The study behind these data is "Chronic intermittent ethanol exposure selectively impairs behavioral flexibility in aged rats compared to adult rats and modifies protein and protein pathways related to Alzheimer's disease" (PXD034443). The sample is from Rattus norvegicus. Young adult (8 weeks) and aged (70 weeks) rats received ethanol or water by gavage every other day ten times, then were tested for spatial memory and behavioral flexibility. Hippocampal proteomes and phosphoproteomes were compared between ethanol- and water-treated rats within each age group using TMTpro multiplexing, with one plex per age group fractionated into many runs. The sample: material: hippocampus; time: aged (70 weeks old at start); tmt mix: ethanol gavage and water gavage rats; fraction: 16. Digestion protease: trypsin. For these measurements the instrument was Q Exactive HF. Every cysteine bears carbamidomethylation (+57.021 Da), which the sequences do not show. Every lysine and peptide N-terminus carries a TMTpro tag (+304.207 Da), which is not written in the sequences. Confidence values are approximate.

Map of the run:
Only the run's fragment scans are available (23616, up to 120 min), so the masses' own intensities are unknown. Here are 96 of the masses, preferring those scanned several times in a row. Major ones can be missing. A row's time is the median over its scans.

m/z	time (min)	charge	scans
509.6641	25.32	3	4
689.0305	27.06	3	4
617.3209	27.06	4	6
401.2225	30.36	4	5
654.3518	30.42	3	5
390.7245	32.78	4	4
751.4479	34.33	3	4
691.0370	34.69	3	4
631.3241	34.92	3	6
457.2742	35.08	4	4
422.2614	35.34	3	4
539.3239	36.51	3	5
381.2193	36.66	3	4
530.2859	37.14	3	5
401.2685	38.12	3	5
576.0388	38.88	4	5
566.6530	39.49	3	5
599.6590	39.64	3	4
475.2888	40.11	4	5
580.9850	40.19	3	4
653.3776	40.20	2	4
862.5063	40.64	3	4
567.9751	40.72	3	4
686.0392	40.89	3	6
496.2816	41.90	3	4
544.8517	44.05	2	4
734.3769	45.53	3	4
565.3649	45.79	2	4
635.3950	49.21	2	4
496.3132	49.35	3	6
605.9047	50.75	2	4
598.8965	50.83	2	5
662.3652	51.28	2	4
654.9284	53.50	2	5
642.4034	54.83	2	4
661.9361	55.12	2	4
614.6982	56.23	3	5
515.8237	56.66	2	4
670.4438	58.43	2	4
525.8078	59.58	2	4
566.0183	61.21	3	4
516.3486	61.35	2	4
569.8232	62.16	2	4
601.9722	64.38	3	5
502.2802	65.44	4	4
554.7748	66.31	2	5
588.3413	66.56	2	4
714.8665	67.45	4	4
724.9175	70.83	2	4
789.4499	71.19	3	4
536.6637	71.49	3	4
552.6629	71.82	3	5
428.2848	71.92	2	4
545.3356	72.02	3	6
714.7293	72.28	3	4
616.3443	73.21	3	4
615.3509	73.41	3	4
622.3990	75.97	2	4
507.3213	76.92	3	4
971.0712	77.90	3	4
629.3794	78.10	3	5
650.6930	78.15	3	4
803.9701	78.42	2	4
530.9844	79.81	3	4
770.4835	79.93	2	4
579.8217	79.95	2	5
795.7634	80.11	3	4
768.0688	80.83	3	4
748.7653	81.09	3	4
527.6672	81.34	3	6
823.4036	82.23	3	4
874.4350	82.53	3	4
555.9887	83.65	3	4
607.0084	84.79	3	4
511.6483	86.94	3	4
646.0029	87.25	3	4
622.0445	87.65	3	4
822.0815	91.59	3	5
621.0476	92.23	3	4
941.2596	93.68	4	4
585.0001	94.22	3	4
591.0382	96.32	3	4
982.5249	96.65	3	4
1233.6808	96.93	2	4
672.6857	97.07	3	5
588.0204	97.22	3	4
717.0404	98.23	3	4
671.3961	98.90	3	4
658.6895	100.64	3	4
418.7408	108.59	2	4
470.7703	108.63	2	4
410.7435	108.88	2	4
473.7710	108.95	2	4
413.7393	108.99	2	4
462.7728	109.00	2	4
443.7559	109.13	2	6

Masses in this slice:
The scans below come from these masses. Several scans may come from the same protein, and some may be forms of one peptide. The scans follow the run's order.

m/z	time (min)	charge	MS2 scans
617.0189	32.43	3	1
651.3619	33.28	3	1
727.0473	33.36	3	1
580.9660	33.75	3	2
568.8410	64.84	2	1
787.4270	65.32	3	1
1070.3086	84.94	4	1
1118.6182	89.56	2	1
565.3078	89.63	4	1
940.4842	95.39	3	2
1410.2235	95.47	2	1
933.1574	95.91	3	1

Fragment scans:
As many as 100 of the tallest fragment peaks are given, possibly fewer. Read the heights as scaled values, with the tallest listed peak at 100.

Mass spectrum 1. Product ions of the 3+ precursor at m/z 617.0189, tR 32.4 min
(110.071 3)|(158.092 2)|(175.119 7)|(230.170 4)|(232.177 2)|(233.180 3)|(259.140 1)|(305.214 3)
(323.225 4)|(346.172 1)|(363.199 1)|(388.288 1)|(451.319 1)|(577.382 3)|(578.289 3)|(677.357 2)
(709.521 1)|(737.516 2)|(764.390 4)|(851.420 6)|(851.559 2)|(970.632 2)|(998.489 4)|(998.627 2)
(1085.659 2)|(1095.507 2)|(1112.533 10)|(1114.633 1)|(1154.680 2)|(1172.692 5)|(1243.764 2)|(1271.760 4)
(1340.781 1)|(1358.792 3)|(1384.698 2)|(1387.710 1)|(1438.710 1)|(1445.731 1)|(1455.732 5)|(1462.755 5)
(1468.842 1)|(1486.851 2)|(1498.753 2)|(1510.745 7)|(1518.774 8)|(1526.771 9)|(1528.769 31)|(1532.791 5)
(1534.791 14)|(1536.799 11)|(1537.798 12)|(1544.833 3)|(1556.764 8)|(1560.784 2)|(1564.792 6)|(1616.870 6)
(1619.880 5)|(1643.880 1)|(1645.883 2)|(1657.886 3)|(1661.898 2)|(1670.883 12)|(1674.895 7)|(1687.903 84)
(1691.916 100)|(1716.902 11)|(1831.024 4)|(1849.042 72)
Labelled peaks: 175.119 [y1 +R]; 363.199 [y3 +ST]; 578.289 [y5 +SQ]; 677.357 [y6 +V]; 764.390 [y7 +S]; 851.420 [y8 +S]; 998.489 [y9 +F]; 1112.533 [y10 +N]; 737.516 [b1 +K]; 851.559 [b2 +N]; 998.627 [b3 +F]; 1085.659 [b4 +S]; 1172.692 [b5 +S]; 1271.760 [b6 +V]; 1358.792 [b7 +S]; 1486.851 [b8 +Q]; 158.092 [y1-NH3]; 259.140 [y2-NH3]; 346.172 [y3-NH3]; 1095.507 [y10-NH3]; 1154.680 [b5-H2O]; 1340.781 [b7-H2O]; 1468.842 [b8-H2O]; 709.521 [a1]; 970.632 [a3]; 1243.764 [a6]; 1849.042 [prec]; 305.214 [cleaved tag]
Peptide call: KNFSSVSQSTR (prob. 90%)
Protein: 5-azacytidine induced gene 1 (Predicted), isoform CRA_a (Cep131, A6HLA8)

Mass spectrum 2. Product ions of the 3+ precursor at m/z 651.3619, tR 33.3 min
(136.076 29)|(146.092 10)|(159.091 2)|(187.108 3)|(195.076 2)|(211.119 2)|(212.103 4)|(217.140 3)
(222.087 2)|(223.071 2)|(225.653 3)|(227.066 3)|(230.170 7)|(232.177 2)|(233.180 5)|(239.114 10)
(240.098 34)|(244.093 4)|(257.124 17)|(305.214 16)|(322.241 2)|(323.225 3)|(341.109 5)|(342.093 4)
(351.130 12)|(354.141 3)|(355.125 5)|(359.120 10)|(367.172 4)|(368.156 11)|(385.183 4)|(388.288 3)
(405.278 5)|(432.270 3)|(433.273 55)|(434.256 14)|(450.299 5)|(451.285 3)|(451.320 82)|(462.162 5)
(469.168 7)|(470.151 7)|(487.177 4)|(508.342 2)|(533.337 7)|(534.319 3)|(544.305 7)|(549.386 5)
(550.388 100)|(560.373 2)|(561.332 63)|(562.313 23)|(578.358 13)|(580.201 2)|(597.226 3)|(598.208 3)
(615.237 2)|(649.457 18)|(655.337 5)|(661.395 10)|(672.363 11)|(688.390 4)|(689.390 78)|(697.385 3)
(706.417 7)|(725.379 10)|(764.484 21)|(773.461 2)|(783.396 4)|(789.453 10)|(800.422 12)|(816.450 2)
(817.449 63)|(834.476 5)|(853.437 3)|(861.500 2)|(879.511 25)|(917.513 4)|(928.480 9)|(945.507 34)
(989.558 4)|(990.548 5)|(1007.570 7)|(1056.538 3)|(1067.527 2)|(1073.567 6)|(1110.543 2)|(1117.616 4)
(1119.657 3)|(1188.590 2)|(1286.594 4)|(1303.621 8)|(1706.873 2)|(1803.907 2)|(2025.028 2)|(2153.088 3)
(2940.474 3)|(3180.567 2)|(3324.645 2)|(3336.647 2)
Labelled peaks: 451.320 [y1 +K]; 550.388 [y2 +V]; 649.457 [y3 +V]; 764.484 [y4 +D]; 879.511 [y5 +N(+0.98)]; 1007.570 [y6 +Q]; 433.273 [b1 +Q]; 561.332 [b2 +Q]; 689.390 [b3 +Q]; 817.449 [b4 +Q]; 945.507 [b5 +Q]; 1073.567 [b6 +Q]; 1188.590 [b7 +N(+0.98)]; 1303.621 [b8 +D]; 861.500 [y5-H2O]; 989.558 [y6-H2O]; 990.548 [y6-NH3]; 1117.616 [y7-H2O]; 544.305 [b2-NH3]; 672.363 [b3-NH3]; 800.422 [b4-NH3]; 928.480 [b5-NH3]; 1056.538 [b6-NH3]; 1286.594 [b8-NH3]; 405.278 [a1]; 533.337 [a2]; 661.395 [a3]; 789.453 [a4]; 917.513 [a5]; 244.093 [int QN(+0.98)]; 257.124 [int QQ]; 359.120 [int QN(+0.98)D]; 385.183 [int QQQ]; 487.177 [int QQN(+0.98)D]; 305.214 [cleaved tag]
Peptide call: QQQQQQN(+0.98)DVVK (prob. 99%)
Protein: Ras-related protein Rab-35 (Rab35, Q5U316)

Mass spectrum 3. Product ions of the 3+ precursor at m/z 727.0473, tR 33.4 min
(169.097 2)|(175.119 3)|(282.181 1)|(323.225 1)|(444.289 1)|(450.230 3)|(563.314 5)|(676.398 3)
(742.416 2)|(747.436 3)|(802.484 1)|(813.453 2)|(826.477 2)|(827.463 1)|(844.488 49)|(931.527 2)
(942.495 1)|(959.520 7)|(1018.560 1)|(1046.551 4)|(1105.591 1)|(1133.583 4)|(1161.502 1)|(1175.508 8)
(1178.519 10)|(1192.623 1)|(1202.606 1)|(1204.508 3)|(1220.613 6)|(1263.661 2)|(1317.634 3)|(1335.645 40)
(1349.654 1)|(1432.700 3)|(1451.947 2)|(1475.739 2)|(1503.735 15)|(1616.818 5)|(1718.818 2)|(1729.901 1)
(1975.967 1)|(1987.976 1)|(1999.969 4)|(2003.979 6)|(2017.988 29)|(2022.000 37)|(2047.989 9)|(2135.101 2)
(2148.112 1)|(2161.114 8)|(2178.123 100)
Labelled peaks: 175.119 [y1 +R]; 450.230 [y4 +STS]; 563.314 [y5 +L]; 676.398 [y6 +I]; 747.436 [y7 +A]; 844.488 [y8 +P]; 1349.654 [y13]; 1718.818 [y17]; 959.520 [b6]; 1046.551 [b7 +S]; 1133.583 [b8 +S]; 1220.613 [b9 +S]; 1335.645 [b10 +D]; 1432.700 [b11 +P]; 1503.735 [b12 +A]; 1616.818 [b13 +I]; 1729.901 [b14 +L]; 826.477 [y8-H2O]; 827.463 [y8-NH3]; 742.416 [b4-NH3]; 813.453 [b5-NH3]; 942.495 [b6-NH3]; 1202.606 [b9-H2O]; 1317.634 [b10-H2O]; 1987.976 [b17-NH3]; 931.527 [a6]; 1018.560 [a7]; 1105.591 [a8]; 1192.623 [a9]; 1475.739 [a12]; 169.097 [int PA]; 282.181 [int PAI]
Peptide call: RPSNAESSSDPAILSTSR (prob. 99%)
Protein: CST complex subunit STN1 (Stn1, Q6AYD2)

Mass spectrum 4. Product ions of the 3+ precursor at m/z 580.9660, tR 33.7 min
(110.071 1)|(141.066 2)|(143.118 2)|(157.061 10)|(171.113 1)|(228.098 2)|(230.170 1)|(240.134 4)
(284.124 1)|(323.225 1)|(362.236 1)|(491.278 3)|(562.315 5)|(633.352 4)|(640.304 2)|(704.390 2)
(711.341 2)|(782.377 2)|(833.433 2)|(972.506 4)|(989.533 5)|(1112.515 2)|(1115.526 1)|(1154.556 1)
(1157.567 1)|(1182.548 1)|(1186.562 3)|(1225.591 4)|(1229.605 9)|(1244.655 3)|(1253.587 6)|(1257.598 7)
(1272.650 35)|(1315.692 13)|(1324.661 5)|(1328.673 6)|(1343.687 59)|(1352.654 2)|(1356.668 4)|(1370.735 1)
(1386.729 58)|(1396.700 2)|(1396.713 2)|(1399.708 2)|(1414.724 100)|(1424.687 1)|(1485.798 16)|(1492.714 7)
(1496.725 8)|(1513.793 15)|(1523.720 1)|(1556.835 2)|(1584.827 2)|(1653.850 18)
Labelled peaks: no assignments
Peptide call: unknown

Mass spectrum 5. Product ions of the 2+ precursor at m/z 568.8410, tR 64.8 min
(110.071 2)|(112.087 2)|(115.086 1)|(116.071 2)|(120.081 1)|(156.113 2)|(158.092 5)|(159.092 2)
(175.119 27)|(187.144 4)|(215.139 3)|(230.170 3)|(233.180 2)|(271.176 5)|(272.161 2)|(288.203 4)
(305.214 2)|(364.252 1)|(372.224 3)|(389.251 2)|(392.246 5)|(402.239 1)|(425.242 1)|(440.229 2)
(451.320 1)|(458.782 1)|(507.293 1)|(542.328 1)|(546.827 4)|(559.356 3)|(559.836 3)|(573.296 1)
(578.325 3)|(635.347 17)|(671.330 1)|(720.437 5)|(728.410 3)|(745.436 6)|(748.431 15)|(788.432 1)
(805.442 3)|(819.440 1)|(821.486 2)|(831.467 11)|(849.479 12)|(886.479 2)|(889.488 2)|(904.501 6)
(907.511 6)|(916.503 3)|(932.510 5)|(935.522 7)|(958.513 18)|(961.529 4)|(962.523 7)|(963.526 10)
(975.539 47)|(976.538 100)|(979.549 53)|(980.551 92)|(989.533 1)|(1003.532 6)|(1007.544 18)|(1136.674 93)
Labelled peaks: 175.119 [y1 +R]; 288.203 [y2 +L]; 389.251 [y3 +T]; 559.356 [y5 +GL]; 745.436 [y6 +W]; 392.246 [b1 +S]; 578.325 [b2 +W]; 635.347 [b3 +G]; 748.431 [b4 +L]; 849.479 [b5 +T]; 158.092 [y1-NH3]; 271.176 [y2-NH3]; 372.224 [y3-NH3]; 542.328 [y5-NH3]; 728.410 [y6-NH3]; 831.467 [b5-H2O]; 364.252 [a1]; 720.437 [a4]; 821.486 [a5]; 559.836 [prec-H2O^2+]; 1136.674 [prec]; 112.087 [immonium R-NH3]; 159.092 [immonium W]; 305.214 [cleaved tag]
Peptide call: SWGLTLR (prob. 99%)
Protein: Vesicular inhibitory amino acid transporter (Slc32a1, O35458)

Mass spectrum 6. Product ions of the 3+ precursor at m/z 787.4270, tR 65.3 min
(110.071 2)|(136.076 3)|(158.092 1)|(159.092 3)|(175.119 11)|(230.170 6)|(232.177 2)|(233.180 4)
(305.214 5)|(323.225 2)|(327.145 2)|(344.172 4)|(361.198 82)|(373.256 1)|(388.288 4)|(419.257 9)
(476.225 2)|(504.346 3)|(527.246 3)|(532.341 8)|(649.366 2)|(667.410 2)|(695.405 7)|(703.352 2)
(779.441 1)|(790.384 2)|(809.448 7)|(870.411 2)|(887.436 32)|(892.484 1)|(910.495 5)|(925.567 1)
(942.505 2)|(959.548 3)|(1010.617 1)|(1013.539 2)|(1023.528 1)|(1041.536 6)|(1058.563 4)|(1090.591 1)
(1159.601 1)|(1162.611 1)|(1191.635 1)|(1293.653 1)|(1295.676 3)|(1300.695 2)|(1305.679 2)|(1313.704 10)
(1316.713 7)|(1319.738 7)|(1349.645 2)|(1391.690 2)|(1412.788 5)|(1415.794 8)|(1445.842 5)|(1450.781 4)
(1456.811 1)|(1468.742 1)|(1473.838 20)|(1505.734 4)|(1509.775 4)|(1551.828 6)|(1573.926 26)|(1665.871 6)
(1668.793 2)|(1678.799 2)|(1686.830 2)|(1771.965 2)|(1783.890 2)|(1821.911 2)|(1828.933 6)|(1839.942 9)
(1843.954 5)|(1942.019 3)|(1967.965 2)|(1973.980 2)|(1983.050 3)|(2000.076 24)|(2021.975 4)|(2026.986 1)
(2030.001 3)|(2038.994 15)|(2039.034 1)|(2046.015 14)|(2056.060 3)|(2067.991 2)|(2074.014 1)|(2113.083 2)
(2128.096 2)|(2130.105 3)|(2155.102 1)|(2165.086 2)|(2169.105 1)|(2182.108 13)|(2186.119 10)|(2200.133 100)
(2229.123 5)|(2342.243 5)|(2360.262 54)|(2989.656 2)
Labelled peaks: 175.119 [y1 +R]; 361.198 [y2 +W]; 476.225 [y3 +D]; 703.352 [y5 +NL]; 790.384 [y6 +S]; 887.436 [y7 +P]; 1319.738 [y8 +K]; 1450.781 [y9 +M]; 1551.828 [y10 +T]; 1665.871 [y11 +N]; 1828.933 [y12 +Y]; 1942.019 [y13 +L]; 419.257 [b1 +N]; 532.341 [b2 +L]; 695.405 [b3 +Y]; 809.448 [b4 +N]; 910.495 [b5 +T]; 1041.536 [b6 +M]; 1473.838 [b7 +K]; 1771.965 [b10 +PSN]; 2000.076 [b12 +LD]; 158.092 [y1-NH3]; 344.172 [y2-NH3]; 870.411 [y7-NH3]; 892.484 [b5-H2O]; 1023.528 [b6-H2O]; 1456.811 [b7-NH3]; 1983.050 [b12-NH3]; 504.346 [a2]; 667.410 [a3]; 1013.539 [a6]; 1445.842 [a7]; 2360.262 [prec]; 527.246 [int PSNLD]; 779.441 [int NTMK]; 136.076 [immonium Y]; 159.092 [immonium W]; 305.214 [cleaved tag]
Peptide call: NLYNTMKPSNLDWR (prob. 99%)
Protein: Shisa family member 7 (Shisa7, A0A8I6ANL3)

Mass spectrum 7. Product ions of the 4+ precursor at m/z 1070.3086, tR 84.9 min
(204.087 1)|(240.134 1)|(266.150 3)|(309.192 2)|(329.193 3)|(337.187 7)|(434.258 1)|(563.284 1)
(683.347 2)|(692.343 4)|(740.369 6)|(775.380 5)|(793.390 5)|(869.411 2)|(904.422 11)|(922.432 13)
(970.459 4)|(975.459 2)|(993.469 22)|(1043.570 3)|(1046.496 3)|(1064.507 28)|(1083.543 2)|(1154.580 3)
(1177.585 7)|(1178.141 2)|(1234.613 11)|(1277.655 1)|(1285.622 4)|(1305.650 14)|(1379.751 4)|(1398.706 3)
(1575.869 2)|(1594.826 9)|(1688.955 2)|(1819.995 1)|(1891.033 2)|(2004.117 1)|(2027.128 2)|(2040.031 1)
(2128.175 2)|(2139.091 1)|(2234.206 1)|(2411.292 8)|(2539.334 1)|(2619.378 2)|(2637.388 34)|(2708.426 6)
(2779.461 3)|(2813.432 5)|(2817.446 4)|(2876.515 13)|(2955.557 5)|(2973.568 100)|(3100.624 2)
Labelled peaks: 329.193 [y3 +GPR]; 683.347 [y7]; 740.369 [y8 +G]; 869.411 [y9 +E]; 970.459 [y10 +T]; 1083.543 [y11 +L]; 1154.580 [y12 +A]; 1285.622 [y13 +M]; 1398.706 [y14 +L]; 1594.826 [y16 +PV]; 2027.128 [y17 +K]; 2128.175 [y18 +T]; 2411.292 [y21 +GPE]; 2637.388 [y23 +PE]; 2708.426 [y24 +A]; 2779.461 [y25 +A]; 2876.515 [y26 +P]; 2973.568 [y27 +P]; 434.258 [b1 +E]; 692.343 [b3 +EE]; 793.390 [b4 +T]; 922.432 [b5 +E]; 993.469 [b6 +A]; 1064.507 [b7 +A]; 1177.585 [b8 +I]; 1234.613 [b9 +G]; 1305.650 [b10 +A]; 2619.378 [y23-H2O]; 2955.557 [y27-H2O]; 775.380 [b4-H2O]; 904.422 [b5-H2O]; 975.459 [b6-H2O]; 1046.496 [b7-H2O]; 1277.655 [a10]; 240.134 [int PAA]; 266.150 [int APP]; 337.187 [int APPA]; 563.284 [int PPAAPE]
Peptide call: EEETEAAIGAPPAAPEGPETKPVLMALTEGPGAEGPR (prob. 99%)
Protein: Transcription intermediary factor 1-beta (Trim28, O08629)

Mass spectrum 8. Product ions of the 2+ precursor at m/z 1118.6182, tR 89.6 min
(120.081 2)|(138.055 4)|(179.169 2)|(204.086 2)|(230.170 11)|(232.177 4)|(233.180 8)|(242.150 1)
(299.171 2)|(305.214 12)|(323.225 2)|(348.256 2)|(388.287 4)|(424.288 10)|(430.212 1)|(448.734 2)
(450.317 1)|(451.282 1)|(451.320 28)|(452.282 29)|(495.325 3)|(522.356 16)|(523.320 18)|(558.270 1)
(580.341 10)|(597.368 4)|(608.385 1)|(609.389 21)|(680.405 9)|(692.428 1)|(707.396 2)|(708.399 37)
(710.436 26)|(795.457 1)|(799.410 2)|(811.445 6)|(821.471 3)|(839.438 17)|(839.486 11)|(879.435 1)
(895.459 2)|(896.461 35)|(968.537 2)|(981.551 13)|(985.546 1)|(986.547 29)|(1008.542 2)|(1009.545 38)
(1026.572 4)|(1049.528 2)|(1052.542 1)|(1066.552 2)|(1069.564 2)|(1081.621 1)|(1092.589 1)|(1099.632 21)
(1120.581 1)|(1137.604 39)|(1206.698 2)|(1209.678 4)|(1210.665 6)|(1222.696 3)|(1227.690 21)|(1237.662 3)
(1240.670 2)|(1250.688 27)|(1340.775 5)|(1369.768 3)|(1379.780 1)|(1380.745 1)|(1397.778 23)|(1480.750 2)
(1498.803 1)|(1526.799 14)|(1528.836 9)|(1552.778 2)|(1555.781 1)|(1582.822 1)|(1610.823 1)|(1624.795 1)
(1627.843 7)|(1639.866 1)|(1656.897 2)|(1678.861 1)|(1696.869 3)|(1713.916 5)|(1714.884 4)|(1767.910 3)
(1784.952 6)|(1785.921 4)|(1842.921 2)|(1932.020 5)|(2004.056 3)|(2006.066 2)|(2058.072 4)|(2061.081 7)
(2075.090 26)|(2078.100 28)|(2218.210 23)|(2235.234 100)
Labelled peaks: 451.320 [y1 +K]; 522.356 [y2 +A]; 609.389 [y3 +S]; 710.436 [y4 +T]; 839.486 [y5 +E]; 986.547 [y6 +F]; 1099.632 [y7 +L]; 1227.690 [y8 +Q]; 1340.775 [y9 +I]; 1528.836 [y11 +MG]; 1656.897 [y12 +Q]; 1713.916 [y13 +G]; 1784.952 [y14 +A]; 452.282 [b1 +F]; 523.320 [b2 +A]; 580.341 [b3 +G]; 708.399 [b4 +Q]; 839.438 [b5 +M]; 896.461 [b6 +G]; 1009.545 [b7 +I]; 1137.604 [b8 +Q]; 1250.688 [b9 +L]; 1526.799 [b11 +FE]; 1627.843 [b12 +T]; 1714.884 [b13 +S]; 1785.921 [b14 +A]; 692.428 [y4-H2O]; 821.471 [y5-H2O]; 968.537 [y6-H2O]; 1081.621 [y7-H2O]; 1209.678 [y8-H2O]; 1210.665 [y8-NH3]; 1379.780 [y10-H2O]; 1639.866 [y12-NH3]; 879.435 [b6-NH3]; 1120.581 [b8-NH3]; 1610.823 [b12-NH3]; 1696.869 [b13-H2O]; 1767.910 [b14-H2O]; 424.288 [a1]; 495.325 [a2]; 680.405 [a4]; 811.445 [a5]; 981.551 [a7]; 1222.696 [a9]; 1498.803 [a11]; 242.150 [int IQ]; 299.171 [int GIQ]; 430.212 [int QMGI]; 120.081 [immonium F]; 305.214 [cleaved tag]
Peptide call: FAGQMGIQLFETSAK (prob. 99%)
Protein: Ras-related protein Rab-35 (Rab35, Q5U316)

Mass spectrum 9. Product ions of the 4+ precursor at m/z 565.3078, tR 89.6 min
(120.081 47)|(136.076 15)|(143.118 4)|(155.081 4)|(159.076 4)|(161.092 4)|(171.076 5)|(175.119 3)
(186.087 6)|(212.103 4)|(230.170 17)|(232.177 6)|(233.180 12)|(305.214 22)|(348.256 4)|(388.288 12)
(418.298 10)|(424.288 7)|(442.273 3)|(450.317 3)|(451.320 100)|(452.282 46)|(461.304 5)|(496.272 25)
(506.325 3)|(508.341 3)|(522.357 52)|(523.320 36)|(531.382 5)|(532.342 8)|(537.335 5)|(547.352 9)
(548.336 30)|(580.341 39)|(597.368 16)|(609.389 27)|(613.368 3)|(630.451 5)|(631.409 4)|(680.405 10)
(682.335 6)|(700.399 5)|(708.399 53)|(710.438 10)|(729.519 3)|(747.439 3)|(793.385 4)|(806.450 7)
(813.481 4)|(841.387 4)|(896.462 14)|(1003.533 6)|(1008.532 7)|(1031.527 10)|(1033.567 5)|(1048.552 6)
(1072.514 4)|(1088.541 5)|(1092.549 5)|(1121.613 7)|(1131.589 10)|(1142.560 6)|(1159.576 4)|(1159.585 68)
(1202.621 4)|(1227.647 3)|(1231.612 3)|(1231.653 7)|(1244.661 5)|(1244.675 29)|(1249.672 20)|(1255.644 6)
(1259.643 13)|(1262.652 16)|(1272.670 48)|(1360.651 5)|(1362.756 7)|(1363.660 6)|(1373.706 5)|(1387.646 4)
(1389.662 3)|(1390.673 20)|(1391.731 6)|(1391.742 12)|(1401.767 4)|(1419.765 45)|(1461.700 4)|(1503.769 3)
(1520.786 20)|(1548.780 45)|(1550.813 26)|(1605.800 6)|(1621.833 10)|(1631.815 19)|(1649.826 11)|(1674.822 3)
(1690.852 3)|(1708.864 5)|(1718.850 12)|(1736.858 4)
Against scan 8, this peptide measures about 21.98 Da heavier. The peaks in common include that scan's b2, b3, b4, b6, y1, y2, y3 and y4. Shifted by that mass: that scan's b11 to 1548.780, b12 to 1649.826, b13 to 1736.858, y6 to 1008.532, y7 to 1121.613.
Labelled peaks: 451.320 [y1 +K]; 522.357 [y2 +A]; 609.389 [y3 +S]; 710.438 [y4 +T]; 1008.532 [y6 +FE(+21.98)]; 1121.613 [y7 +L]; 1249.672 [y8 +Q]; 1362.756 [y9 +I]; 1419.765 [y10 +G]; 1550.813 [y11 +M]; 452.282 [b1 +F]; 523.320 [b2 +A]; 580.341 [b3 +G]; 708.399 [b4 +Q]; 896.462 [b6 +MG]; 1548.780 [b11]; 1649.826 [b12 +T]; 1736.858 [b13 +S]; 1231.653 [y8-H2O]; 1401.767 [y10-H2O]; 1631.815 [b12-H2O]; 1718.850 [b13-H2O]; 424.288 [a1]; 680.405 [a4]; 1520.786 [a11]; 1621.833 [a12]; 1708.864 [a13]; 159.076 [int SA]; 186.087 [int GQ]; 120.081 [immonium F]; 305.214 [cleaved tag]
Peptide call: FAGQMGIQLFETSAK plus a sodium ion in place of a proton (+21.982 Da), site not determined (prob. 90%)
Protein: Ras-related protein Rab-35 (Rab35, Q5U316)

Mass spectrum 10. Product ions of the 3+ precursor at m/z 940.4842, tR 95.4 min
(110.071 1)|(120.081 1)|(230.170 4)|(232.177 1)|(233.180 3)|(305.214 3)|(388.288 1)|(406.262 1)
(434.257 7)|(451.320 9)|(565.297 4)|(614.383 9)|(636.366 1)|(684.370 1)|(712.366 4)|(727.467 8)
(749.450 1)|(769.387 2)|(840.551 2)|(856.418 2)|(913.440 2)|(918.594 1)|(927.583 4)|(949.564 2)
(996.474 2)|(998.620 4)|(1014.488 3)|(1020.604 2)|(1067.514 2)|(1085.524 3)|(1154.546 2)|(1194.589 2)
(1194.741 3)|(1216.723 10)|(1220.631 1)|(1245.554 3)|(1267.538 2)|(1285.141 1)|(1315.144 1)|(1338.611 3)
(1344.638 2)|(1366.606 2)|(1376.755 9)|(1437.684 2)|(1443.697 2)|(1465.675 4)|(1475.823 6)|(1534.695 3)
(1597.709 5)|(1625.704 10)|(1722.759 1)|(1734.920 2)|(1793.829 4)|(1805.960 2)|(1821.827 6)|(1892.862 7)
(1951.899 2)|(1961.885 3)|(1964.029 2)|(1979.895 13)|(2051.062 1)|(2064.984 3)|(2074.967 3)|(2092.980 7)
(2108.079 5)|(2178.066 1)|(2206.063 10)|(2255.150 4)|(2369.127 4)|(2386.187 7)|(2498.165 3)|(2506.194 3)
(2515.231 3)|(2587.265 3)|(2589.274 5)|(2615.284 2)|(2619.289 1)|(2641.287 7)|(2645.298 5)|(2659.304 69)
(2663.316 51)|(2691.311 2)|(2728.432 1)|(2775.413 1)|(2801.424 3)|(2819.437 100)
Labelled peaks: no assignments
Peptide call: none found

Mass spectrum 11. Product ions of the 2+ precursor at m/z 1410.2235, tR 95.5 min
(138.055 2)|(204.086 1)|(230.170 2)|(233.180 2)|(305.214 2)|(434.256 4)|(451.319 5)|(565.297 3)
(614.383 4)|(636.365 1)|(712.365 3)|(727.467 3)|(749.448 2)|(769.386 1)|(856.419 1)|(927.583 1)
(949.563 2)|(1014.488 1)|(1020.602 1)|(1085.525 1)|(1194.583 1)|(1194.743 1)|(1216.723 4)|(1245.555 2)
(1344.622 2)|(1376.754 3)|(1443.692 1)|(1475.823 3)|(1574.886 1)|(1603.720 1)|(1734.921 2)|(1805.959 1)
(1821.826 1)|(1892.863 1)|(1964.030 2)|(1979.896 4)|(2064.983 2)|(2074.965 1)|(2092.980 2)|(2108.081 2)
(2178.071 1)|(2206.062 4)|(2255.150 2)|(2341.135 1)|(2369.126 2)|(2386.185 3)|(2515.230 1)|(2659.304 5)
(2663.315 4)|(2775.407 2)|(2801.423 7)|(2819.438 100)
Labelled peaks: no assignments
Peptide call: no reliable match

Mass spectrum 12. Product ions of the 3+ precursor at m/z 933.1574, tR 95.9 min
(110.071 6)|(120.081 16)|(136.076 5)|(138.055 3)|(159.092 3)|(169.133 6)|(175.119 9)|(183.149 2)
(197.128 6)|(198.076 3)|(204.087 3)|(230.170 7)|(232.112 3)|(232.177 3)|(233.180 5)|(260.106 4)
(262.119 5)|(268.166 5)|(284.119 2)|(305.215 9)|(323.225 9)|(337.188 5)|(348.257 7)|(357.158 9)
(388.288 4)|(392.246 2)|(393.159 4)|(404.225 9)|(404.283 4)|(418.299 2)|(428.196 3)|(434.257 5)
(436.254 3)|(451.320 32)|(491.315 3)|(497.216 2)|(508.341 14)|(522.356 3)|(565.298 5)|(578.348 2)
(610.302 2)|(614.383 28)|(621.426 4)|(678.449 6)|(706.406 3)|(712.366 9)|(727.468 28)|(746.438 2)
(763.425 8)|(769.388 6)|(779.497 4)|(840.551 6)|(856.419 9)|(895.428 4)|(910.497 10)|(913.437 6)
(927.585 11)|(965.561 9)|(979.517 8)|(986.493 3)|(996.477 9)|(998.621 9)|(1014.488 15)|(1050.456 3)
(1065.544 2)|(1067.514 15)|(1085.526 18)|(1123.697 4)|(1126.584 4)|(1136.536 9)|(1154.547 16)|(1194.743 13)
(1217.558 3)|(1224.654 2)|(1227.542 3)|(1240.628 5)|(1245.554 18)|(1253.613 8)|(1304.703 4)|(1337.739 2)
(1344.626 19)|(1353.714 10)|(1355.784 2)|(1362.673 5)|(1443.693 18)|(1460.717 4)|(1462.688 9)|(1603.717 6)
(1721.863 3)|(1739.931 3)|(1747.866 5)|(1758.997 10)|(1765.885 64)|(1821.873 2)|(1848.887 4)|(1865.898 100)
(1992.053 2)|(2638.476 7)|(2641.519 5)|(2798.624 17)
Labelled peaks: 451.320 [y1 +K]; 614.383 [y2 +Y]; 727.468 [y3 +L]; 840.551 [y4 +I]; 927.585 [y5 +S]; 998.621 [y6 +A]; 1194.743 [y8 +PV]; 434.257 [b1 +E]; 565.298 [b2 +M]; 712.366 [b3 +F]; 769.388 [b4 +G]; 856.419 [b5 +S]; 913.437 [b6 +G]; 1014.488 [b7 +T]; 1085.526 [b8 +A]; 1245.554 [b9 +C]; 1344.626 [b10 +V]; 1443.693 [b11 +V]; 1603.717 [b12 +C]; 1337.739 [y9-NH3]; 895.428 [b6-H2O]; 996.477 [b7-H2O]; 1067.514 [b8-H2O]; 1227.542 [b9-H2O]; 986.493 [a7]; 1217.558 [a9]; 268.166 [int PVA]; 357.158 [int VCP]; 428.196 [int CPVA]; 120.081 [immonium F]; 136.076 [immonium Y]; 305.215 [cleaved tag]
Peptide call: EMFGSGTACVVCPVASILYK (prob. 99%)
Protein: Branched-chain-amino-acid aminotransferase, cytosolic (Bcat1, P54690)

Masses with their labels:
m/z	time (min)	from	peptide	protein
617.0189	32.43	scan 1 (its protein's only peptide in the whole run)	KNFSSVSQSTR	Cep131 (rests on one peptide)
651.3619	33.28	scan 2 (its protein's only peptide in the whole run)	QQQQQQN(+0.98)DVVK	Rab35 (rests on one peptide)
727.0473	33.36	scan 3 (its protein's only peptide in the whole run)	RPSNAESSSDPAILSTSR	Stn1 (rests on one peptide)
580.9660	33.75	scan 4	unassigned	-
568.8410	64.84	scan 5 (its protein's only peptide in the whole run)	SWGLTLR	Slc32a1 (rests on one peptide)
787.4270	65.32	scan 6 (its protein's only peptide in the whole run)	NLYNTMKPSNLDWR	Shisa7 (rests on one peptide)
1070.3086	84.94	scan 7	EEETEAAIGAPPAAPEGPETKPVLMALTEGPGAEGPR	Trim28
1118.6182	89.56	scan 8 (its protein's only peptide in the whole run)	FAGQMGIQLFETSAK	Rab35 (rests on one peptide)
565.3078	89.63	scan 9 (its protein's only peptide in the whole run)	FAGQMGIQLFETSAK + a sodium ion in place of a proton (+21.982 Da) (site open)	Rab35 (rests on one peptide)
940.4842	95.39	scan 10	unassigned	-
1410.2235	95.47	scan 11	unassigned	-
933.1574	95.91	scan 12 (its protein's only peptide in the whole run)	EMFGSGTACVVCPVASILYK	Bcat1 (rests on one peptide)

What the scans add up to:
- Scans 2, 8 and 9: 2 peptides of Ras-related protein Rab-35 (Rab35, Q5U316). These scans cover residues 138-152 and 179-189 of its 201 residues.